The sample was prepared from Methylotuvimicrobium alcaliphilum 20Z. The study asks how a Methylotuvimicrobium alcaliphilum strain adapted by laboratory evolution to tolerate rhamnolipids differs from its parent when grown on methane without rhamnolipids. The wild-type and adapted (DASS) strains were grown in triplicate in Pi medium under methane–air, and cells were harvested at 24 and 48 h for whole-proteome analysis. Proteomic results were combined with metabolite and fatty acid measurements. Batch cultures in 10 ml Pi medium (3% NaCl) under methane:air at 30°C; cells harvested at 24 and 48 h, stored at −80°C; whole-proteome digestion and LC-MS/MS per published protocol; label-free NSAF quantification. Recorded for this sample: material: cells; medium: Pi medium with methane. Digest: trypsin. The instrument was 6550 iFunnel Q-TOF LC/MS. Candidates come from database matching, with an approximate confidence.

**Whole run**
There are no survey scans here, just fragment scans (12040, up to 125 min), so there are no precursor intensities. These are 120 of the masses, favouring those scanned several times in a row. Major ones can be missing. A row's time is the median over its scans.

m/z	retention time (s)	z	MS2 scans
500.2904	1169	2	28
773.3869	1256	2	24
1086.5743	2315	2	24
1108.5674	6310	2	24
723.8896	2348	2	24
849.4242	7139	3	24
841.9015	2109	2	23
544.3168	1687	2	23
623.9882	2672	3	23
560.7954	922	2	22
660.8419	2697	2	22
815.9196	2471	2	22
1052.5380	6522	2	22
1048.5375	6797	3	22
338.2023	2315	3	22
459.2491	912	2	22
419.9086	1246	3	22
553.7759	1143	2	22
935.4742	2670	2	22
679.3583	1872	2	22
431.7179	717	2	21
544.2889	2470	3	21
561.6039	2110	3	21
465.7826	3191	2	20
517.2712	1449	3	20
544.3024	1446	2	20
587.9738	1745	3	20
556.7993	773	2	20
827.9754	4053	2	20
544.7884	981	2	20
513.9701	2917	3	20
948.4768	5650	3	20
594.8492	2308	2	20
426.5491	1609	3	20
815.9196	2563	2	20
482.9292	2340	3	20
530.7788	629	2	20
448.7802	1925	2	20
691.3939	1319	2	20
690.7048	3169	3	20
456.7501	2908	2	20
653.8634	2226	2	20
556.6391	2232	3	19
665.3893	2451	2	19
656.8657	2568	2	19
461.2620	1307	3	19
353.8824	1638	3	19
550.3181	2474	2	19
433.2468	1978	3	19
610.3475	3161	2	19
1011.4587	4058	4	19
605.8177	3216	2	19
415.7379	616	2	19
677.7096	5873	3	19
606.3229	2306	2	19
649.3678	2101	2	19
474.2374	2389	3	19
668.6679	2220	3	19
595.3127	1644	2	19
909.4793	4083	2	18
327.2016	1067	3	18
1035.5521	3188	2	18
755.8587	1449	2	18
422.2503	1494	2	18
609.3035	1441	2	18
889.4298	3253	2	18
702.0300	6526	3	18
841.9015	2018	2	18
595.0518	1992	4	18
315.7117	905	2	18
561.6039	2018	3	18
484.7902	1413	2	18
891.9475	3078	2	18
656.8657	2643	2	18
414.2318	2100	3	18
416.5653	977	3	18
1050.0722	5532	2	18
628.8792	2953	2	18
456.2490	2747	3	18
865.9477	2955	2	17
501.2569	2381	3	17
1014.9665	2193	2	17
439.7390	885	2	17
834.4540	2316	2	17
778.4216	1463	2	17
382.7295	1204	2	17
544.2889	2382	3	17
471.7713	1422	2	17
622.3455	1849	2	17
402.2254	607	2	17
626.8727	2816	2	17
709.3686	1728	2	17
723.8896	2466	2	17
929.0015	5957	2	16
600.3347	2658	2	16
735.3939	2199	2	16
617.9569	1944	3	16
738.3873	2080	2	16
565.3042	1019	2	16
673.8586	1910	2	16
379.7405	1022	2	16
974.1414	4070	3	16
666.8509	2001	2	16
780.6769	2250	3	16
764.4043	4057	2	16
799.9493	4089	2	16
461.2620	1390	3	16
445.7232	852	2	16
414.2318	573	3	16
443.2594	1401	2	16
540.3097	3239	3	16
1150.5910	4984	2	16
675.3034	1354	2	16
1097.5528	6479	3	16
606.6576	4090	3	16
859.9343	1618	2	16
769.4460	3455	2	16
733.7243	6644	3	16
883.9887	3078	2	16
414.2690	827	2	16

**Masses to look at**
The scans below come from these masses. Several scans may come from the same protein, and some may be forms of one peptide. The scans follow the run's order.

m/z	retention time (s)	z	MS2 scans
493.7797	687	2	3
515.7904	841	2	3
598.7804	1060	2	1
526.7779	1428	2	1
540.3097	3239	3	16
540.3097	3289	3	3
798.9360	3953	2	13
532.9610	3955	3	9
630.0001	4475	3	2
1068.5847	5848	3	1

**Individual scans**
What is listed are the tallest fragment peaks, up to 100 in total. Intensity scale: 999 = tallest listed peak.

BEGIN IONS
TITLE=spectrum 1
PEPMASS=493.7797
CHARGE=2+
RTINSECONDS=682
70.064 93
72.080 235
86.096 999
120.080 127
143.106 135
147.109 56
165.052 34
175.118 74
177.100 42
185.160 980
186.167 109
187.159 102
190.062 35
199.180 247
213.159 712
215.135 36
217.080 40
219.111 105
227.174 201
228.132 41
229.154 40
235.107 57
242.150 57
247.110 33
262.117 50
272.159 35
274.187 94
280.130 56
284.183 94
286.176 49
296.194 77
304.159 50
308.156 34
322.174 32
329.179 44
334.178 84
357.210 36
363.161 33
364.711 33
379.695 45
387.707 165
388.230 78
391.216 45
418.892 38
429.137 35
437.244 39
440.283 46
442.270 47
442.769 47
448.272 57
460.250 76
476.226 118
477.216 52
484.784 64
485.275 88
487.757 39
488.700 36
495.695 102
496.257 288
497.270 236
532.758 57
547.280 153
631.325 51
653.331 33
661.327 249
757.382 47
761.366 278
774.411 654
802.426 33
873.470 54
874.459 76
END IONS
Top candidate: LVLNSGEVR (90%)
Assignments:
ion	m/z
imm L/I	86.096
b(2)	213.159
y(7)	774.411
y(6)	661.327
imm V	72.080
y(7) 2+	387.707
y(5)	547.280
y(2)	274.187
precursor-NH3 2+	485.275
y(4)	460.250
y(1)	175.118
precursor-H2O 2+	484.784
y(8)	873.470
y(7)-NH3	757.382
b(4)	440.283
internal LN	228.132
y(8) 2+	437.244

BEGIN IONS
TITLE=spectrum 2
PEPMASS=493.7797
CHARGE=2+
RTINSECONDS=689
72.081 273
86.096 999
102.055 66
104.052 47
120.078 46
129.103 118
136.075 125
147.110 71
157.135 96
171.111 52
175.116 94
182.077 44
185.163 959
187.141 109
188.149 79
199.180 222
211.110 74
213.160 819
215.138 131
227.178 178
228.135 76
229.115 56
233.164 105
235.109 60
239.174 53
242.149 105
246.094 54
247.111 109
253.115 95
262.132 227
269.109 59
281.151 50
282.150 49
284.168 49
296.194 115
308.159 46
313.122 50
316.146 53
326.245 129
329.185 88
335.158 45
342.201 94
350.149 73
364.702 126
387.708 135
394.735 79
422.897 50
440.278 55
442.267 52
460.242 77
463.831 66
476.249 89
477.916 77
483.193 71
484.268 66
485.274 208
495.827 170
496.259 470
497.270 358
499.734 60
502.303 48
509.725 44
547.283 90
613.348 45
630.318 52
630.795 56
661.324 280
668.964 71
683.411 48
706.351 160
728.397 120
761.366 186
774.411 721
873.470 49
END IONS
The same precursor as scan 1 and at about the same time. Shared peaks include scan 1's b(2), b(4), y(1), y(5), y(6), y(7), y(7) 2+ and y(8).
Top candidate: LVLNSGEVR (90%)
Assignments:
ion	m/z
imm L/I	86.096
a(2)	185.163
b(2)	213.160
y(7)	774.411
y(6)	661.324
imm V	72.081
precursor-NH3 2+	485.274
y(7) 2+	387.708
b(3)	326.245
y(1)	175.116
y(5)	547.283
internal LN	228.135
imm E	102.055
b(4)	440.278
y(8)	873.470

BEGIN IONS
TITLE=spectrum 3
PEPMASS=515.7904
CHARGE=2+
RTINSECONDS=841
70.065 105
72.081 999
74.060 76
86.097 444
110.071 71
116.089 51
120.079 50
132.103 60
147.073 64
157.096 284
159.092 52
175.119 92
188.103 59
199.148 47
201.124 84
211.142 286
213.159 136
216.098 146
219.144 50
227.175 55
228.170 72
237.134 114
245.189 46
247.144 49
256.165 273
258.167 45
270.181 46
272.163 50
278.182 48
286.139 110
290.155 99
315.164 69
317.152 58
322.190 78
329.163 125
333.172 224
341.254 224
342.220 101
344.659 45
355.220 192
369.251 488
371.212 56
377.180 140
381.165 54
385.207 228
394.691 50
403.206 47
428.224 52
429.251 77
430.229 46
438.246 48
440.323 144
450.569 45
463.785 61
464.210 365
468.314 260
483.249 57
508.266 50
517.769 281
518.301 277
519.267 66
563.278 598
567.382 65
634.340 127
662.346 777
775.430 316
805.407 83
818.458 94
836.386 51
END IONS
Top candidate: VGVIVVSSDR (90%)
Assignments:
ion	m/z
imm V	72.081
y(6)	662.346
y(5)	563.278
b(4)	369.251
imm L/I	86.097
y(4)	464.210
y(7)	775.430
b(2)	157.096
b(3)	256.165
b(5)	468.314
a(4)	341.254
a(5)	440.323
y(3)	377.180
internal VI	213.159
y(1)	175.119
a(3)	228.170
b(6)	567.382
internal GVI	270.181

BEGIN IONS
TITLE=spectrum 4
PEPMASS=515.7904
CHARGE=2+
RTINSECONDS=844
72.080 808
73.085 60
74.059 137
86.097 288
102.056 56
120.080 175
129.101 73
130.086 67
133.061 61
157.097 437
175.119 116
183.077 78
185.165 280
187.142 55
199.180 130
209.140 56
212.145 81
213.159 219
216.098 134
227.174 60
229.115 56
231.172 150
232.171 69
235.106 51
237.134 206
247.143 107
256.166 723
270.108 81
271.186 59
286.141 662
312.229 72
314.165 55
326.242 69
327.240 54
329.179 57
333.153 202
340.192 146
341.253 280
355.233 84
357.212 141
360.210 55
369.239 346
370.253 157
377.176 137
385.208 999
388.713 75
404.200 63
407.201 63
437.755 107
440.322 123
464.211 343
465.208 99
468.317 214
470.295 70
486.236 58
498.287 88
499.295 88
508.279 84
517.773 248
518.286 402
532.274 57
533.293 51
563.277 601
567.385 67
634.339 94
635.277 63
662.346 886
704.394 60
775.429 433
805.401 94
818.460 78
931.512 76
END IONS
The same precursor as scan 3 and at about the same time. Recurring here: scan 3's b(5), b(6), y(1), y(3), y(4), y(5), y(6) and y(7).
Top candidate: VGVIVVSSDR (90%)
Assignments:
ion	m/z
y(6)	662.346
imm V	72.080
b(3)	256.166
y(5)	563.277
b(2)	157.097
y(7)	775.429
y(4)	464.211
imm L/I	86.097
internal VI-CO	185.165
internal VI	213.159
b(5)	468.317
y(3)	377.176
a(5)	440.322
y(1)	175.119
y(8) 2+	437.755
y(9)	931.512
a(2)	129.101
internal VIV	312.229
b(6)	567.385
imm V M+1	73.085

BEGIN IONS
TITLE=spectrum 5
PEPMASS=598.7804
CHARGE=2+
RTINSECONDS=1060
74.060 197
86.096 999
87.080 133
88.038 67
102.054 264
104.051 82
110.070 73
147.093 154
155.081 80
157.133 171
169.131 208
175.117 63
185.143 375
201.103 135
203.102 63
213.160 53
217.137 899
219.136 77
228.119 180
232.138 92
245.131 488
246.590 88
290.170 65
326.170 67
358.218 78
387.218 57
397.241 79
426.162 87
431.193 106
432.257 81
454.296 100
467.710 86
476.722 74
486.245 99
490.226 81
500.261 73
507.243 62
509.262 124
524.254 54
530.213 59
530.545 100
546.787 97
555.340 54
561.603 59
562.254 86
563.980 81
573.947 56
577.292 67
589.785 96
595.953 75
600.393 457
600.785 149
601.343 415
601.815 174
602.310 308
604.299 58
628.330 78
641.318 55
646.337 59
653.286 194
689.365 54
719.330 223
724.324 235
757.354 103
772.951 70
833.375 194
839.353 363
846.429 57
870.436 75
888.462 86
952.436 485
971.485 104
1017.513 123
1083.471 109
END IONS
Top candidate: IMLDAYEEGR (99%)
Assignments:
ion	m/z
imm L/I	86.096
a(2)	217.137
b(2)	245.131
y(8)	952.436
y(7)	839.353
imm E	102.054
y(6)	724.324
y(5)	653.286
y(9)	1083.471
internal MLDA	431.193
precursor-H2O 2+	589.785
y(2)	232.138
y(8)-H2O 2+	467.710
imm M	104.051
y(4)	490.226
b(3)	358.218
y(8) 2+	476.722
imm D	88.038
y(1)	175.117

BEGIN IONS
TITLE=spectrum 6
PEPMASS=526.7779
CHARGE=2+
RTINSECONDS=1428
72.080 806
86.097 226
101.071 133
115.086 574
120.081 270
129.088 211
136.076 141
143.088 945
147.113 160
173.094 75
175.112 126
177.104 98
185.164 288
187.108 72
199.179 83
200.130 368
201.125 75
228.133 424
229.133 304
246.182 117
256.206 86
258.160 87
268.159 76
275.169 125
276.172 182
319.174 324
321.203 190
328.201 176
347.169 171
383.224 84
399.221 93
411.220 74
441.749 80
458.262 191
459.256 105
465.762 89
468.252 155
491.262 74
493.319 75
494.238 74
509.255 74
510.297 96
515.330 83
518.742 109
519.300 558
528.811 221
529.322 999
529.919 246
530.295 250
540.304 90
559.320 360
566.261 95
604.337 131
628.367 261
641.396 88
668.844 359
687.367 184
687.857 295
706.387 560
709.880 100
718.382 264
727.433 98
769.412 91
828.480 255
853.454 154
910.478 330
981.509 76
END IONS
Top candidate: AAGFFGNLQK (99%)
Assignments:
ion	m/z
a(2)	115.086
y(6)	706.387
y(5)	559.320
y(8)	910.478
a(4)	319.174
imm F	120.081
imm L/I	86.097
b(4)	347.169
y(1)	147.113
y(7)	853.454
imm Q	101.071
y(2)	275.169
y(9)	981.509
y(9) 2+	491.262
b(5)	494.238

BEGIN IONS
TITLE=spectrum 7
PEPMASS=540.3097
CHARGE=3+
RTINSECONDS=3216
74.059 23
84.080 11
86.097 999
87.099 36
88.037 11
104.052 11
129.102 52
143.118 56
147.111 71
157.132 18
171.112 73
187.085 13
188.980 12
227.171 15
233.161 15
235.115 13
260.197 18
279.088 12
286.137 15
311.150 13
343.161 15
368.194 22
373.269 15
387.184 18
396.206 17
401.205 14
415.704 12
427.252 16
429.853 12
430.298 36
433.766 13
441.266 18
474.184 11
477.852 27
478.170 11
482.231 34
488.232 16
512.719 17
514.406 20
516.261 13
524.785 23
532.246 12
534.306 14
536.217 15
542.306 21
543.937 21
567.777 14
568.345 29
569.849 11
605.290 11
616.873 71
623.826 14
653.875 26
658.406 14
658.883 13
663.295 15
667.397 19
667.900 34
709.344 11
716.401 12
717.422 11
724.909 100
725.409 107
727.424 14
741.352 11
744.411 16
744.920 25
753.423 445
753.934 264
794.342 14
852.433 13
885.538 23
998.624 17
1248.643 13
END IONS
Top candidate: LGDTPHLNDIIGIIK (99%)
Assignments:
ion	m/z
imm L/I	86.097
y(14) 2+	753.423
y(13) 2+ M+1	725.409
y(13) 2+	724.909
b(2)	171.112
y(11) 2+	616.873
y(1)	147.111
a(2)	143.118
y(1)-H2O	129.102
y(4)	430.298
b(9) 2+	482.231
y(10) 2+	568.345
y(14)-NH3 2+	744.920
y(8)	885.538
y(1) 2+	74.059
y(12) 2+	667.397
b(4)	387.184
y(2)	260.197
y(9)	998.624
y(14)-H2O 2+	744.411
internal LND	343.161
b(3)	286.137
precursor-H2O 3+	534.306
b(12) 2+	623.826
b(6) 2+	311.150
y(12)-NH3 2+	658.883
y(13)-NH3 2+	716.401
b(8)-H2O 2+	415.704
imm K-NH3	84.080

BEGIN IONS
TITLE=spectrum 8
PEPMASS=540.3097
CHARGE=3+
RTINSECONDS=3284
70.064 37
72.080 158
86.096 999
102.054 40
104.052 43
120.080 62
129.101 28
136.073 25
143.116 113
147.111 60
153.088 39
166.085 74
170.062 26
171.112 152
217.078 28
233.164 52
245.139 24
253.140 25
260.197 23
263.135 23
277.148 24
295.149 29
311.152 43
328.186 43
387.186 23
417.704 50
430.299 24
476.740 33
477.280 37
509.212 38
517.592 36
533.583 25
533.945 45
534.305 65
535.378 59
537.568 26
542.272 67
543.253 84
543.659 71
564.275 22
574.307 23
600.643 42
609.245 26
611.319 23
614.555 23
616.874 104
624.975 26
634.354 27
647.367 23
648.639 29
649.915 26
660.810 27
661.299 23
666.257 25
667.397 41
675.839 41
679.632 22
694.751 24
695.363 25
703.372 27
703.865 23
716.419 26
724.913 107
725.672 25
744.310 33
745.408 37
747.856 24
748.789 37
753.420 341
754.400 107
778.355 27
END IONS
The same precursor as scan 7. The peaks in common include that scan's b(6) 2+, y(1), y(2), y(4), y(11) 2+, y(12) 2+, y(13) 2+ and y(14) 2+.
Top candidate: LGDTPHLNDIIGIIK (99%)
Assignments:
ion	m/z
imm L/I	86.096
y(14) 2+	753.420
b(2)	171.112
a(2)	143.116
y(13) 2+	724.913
y(11) 2+	616.874
precursor-H2O 3+	534.305
y(1)	147.111
b(6) 2+	311.152
y(12) 2+	667.397
imm P	70.064
y(1)-H2O	129.101
y(4)	430.299
b(4)	387.186
y(2)	260.197

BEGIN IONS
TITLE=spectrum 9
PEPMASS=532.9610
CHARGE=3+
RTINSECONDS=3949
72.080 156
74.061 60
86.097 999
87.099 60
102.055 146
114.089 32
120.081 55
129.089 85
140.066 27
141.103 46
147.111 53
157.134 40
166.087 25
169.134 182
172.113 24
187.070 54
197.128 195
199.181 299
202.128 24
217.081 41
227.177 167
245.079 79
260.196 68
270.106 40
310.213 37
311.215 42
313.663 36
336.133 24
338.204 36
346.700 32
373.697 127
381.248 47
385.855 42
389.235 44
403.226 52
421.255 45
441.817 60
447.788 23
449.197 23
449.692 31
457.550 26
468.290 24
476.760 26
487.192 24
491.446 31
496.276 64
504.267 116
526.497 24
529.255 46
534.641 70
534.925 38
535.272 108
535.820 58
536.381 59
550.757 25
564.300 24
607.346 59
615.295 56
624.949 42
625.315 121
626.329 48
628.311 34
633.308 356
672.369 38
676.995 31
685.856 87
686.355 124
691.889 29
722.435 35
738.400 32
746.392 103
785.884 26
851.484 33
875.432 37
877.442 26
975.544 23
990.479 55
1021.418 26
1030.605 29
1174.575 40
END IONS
Top candidate: LLPVIADEIEDELK (99%)
Assignments:
ion	m/z
imm L/I	86.097
y(5)	633.308
a(2)	199.181
internal PV	197.128
internal PV-CO	169.134
b(2)	227.177
imm V	72.080
imm E	102.055
y(6) 2+	373.697
y(12) 2+ M+1	686.355
internal PVIADE	625.315
y(4)	504.267
y(6)	746.392
y(12) 2+	685.856
y(2)	260.196
internal PVIAD	496.276
imm L/I M+1	87.099
y(1) 2+	74.061
b(5)	536.381
y(5)-H2O	615.295
y(8)	990.479
internal AD	187.070
y(1)	147.111
internal PVIA	381.248
y(3)	389.235
y(10)	1174.575
internal LPV	310.213
y(7)	875.432
b(7)	722.435
b(8)	851.484

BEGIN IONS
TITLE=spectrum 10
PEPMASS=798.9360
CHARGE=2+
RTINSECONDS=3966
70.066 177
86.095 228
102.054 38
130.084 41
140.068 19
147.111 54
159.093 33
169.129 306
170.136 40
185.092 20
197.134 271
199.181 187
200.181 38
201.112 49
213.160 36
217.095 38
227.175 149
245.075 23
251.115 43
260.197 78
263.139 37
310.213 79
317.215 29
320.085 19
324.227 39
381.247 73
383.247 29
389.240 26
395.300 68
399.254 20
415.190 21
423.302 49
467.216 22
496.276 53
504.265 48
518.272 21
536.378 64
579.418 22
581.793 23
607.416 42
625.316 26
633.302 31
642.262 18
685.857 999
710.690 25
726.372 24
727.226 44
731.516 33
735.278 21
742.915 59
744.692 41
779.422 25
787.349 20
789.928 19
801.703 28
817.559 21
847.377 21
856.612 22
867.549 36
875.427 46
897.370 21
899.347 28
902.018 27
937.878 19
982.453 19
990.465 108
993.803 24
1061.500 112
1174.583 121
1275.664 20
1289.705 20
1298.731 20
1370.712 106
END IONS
The same neutral mass as scan 9, at another charge and at about the same time. Shared peaks include scan 9's y(2), y(3), y(4), y(5), y(7), y(8), y(10) and y(12) 2+.
Top candidate: LLPVIADEIEDELK (99%)
Assignments:
ion	m/z
y(12) 2+	685.857
imm L/I	86.095
a(2)	199.181
imm P	70.066
b(2)	227.175
y(10)	1174.583
y(9)	1061.500
y(8)	990.465
y(12)	1370.712
internal LPV	310.213
y(2)	260.197
internal PVIA	381.247
a(4)	395.300
b(5)	536.378
y(1)	147.111
internal PVIAD	496.276
b(4)	423.302
y(4)	504.265
y(7)	875.427
b(6)	607.416
y(1)-NH3	130.084
b(3)	324.227
imm E	102.054
internal VI	213.160
y(5)	633.302
internal PVIADE	625.316
y(3)	389.240
internal DE	245.075
a(6)	579.418
precursor-H2O 2+	789.928

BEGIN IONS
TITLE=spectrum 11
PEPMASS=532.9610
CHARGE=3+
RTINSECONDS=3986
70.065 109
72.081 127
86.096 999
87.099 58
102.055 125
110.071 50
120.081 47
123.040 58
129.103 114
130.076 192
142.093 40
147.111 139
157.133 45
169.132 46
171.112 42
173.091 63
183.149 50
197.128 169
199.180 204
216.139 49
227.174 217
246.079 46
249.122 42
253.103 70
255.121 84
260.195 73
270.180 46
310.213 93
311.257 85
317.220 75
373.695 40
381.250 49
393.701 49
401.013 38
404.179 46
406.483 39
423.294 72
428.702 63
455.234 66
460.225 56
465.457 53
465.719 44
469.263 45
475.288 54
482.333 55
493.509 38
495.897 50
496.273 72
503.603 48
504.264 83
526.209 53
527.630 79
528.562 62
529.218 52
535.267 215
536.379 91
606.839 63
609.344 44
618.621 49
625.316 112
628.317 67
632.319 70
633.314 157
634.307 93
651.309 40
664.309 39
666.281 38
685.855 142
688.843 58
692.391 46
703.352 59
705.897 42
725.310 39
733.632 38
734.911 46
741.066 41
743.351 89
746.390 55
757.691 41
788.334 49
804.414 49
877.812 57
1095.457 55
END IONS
The same precursor as scan 9. The peaks in common include that scan's b(5), y(1), y(2), y(4), y(5), y(6), y(6) 2+ and y(12) 2+.
Top candidate: LLPVIADEIEDELK (99%)
Assignments:
ion	m/z
imm L/I	86.096
b(2)	227.174
a(2)	199.180
y(5)	633.314
y(12) 2+	685.855
y(1)	147.111
imm V	72.081
imm E	102.055
y(1)-H2O	129.103
internal PVIADE	625.316
imm P	70.065
internal LPV	310.213
b(5)	536.379
y(4)	504.264
y(2)	260.195
internal PVIAD	496.273
b(4)	423.294
y(11)-H2O 2+	628.317
imm L/I M+1	87.099
y(6)	746.390
internal PVIA	381.250
y(6) 2+	373.695
Looks chimeric with: IGVLVALETADEALGK/3 at m/z 533.64, with b(2) 171.112, b(3) 270.180, y(3) 317.220, b(5) 482.333, y(6) 632.319

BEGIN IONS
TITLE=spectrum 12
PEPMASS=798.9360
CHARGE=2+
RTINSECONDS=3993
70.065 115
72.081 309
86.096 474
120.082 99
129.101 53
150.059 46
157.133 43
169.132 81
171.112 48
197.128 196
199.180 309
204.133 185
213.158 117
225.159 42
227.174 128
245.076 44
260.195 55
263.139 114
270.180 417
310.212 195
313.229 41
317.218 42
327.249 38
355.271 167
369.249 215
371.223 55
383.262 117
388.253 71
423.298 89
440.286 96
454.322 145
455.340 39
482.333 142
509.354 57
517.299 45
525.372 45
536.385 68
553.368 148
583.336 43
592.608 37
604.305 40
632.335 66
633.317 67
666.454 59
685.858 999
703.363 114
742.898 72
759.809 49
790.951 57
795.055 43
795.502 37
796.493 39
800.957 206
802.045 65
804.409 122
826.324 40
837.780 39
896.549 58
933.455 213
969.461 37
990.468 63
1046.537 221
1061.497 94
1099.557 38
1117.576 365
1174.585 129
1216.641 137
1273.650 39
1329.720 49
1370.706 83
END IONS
Same precursor as scan 10 and at about the same time. The peaks in common include scan 10's b(5), y(2), y(5), y(8), y(9), y(10), y(12) and y(12) 2+.
Top candidate: LLPVIADEIEDELK (99%)
Assignments:
ion	m/z
y(12) 2+	685.858
imm L/I	86.096
imm V	72.081
a(2)	199.180
internal LPV	310.212
y(10)	1174.585
b(2)	227.174
imm P	70.065
y(9)	1061.497
b(4)	423.298
y(12)	1370.706
b(5)	536.385
y(5)	633.317
y(8)	990.468
y(3)-H2O	371.223
y(2)	260.195
y(1)-H2O	129.101
y(11)	1273.650

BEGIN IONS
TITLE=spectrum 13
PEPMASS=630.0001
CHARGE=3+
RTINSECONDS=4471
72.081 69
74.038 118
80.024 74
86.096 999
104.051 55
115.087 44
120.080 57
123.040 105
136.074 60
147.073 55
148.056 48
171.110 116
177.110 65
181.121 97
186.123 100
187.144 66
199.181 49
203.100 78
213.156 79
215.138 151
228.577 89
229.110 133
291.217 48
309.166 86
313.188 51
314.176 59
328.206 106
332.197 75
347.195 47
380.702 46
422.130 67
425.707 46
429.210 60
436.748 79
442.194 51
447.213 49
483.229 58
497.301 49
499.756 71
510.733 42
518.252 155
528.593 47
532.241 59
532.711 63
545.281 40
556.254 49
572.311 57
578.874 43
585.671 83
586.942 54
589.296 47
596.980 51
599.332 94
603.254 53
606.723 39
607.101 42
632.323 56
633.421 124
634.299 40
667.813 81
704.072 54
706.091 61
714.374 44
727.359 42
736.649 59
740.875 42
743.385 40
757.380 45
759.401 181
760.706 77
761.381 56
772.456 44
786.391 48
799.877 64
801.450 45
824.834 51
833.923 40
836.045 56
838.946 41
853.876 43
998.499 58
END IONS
Top candidate: TLIETIEESLQIADQGK (90%)
Assignments:
ion	m/z
imm L/I	86.096
y(7)	759.401
y(5)	518.252
b(2)	215.138
y(2)-H2O	186.123
y(8) 2+	436.748
y(3)	332.197
a(2)	187.144
y(4)-H2O	429.210
b(9)-H2O	998.499
internal QIA	313.188
y(4)	447.213

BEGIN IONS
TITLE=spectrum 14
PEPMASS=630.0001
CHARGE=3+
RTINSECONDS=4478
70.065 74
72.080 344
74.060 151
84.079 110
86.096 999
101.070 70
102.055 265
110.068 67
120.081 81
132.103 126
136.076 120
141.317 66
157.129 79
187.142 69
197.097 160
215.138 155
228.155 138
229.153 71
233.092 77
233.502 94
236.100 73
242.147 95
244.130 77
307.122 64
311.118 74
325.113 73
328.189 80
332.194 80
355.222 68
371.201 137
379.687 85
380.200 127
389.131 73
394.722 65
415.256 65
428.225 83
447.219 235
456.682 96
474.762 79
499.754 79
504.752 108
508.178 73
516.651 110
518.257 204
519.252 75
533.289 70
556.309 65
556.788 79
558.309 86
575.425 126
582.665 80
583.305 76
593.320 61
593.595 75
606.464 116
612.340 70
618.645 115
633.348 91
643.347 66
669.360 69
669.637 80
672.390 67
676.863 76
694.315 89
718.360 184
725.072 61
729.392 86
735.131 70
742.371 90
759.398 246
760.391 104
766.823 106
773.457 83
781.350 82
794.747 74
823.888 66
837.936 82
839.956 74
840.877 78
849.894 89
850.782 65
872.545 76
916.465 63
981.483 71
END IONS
Same precursor as scan 13 and at about the same time. Recurring here: that scan's b(2), y(3), y(4), y(5) and y(7).
Top candidate: TLIETIEESLQIADQGK (90%)
Assignments:
ion	m/z
imm L/I	86.096
imm E	102.055
y(7)	759.398
y(4)	447.219
y(5)	518.257
b(2)	215.138
y(1) 2+	74.060
y(7)-H2O 2+	371.201
y(7) 2+	380.200
imm K-NH3	84.079
y(7)-NH3	742.371
b(5)	558.309
y(8)-NH3 2+	428.225
y(3)	332.194
imm Q	101.070
a(2)	187.142

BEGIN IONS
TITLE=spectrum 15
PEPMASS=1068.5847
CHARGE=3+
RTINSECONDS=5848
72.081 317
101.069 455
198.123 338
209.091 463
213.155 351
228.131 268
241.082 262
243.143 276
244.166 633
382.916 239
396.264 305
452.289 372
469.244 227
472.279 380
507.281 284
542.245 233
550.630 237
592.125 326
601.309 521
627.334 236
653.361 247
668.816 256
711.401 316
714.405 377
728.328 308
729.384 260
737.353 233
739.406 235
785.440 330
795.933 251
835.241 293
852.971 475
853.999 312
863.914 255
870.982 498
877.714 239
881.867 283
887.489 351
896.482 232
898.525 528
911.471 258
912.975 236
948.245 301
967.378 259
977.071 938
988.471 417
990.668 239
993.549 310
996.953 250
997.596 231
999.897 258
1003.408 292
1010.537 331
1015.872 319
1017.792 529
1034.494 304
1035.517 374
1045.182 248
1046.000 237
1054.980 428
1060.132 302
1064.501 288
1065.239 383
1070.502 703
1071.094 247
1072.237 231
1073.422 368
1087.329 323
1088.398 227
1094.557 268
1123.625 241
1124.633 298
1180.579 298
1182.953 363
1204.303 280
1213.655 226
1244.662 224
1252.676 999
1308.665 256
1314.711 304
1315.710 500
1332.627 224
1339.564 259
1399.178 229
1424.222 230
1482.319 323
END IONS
Top candidate: AEAKPIATEVIEPGAIISVTTDVLALEIDPK (98%)
Assignments:
ion	m/z
b(12)	1252.676
y(2)	244.166
y(8)	898.525
y(5)	601.309
y(4)	472.279
y(6)	714.405
internal PGAII	452.289
b(18)-NH3 2+	887.489
b(10)	1010.537
y(7)	785.440
imm V	72.081
y(12)	1314.711
b(11) M+1	1124.633
y(4)-NH3 2+	228.131
b(9)	911.471
b(16) 2+	795.933
b(11)	1123.625
b(15) 2+	739.406
y(9)	997.596
y(11)	1213.655

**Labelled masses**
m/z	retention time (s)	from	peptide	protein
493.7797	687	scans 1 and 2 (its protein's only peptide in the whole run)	LVLNSGEVR	tolB (rests on one peptide)
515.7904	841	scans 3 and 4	VGVIVVSSDR	atpG
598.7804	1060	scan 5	IMLDAYEEGR	atpG
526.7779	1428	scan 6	AAGFFGNLQK	atpG
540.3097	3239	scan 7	LGDTPHLNDIIGIIK	atpG
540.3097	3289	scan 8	LGDTPHLNDIIGIIK	atpG
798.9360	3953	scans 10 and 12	LLPVIADEIEDELK	atpG
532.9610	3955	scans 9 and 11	LLPVIADEIEDELK	atpG
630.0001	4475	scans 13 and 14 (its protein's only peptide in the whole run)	TLIETIEESLQIADQGK	Toxic anion resistance family protein (G4T0S4) (rests on one peptide)
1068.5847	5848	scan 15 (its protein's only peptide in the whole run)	AEAKPIATEVIEPGAIISVTTDVLALEIDPK	yidC (rests on one peptide)

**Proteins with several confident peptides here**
- Scans 3, 4, 5, 6, 7, 8, 9, 10, 11 and 12: 5 peptides of ATP synthase gamma chain (atpG, G4SWW8). These scans cover residues 76-85, 122-131, 141-165 and 189-202 of its 288 residues.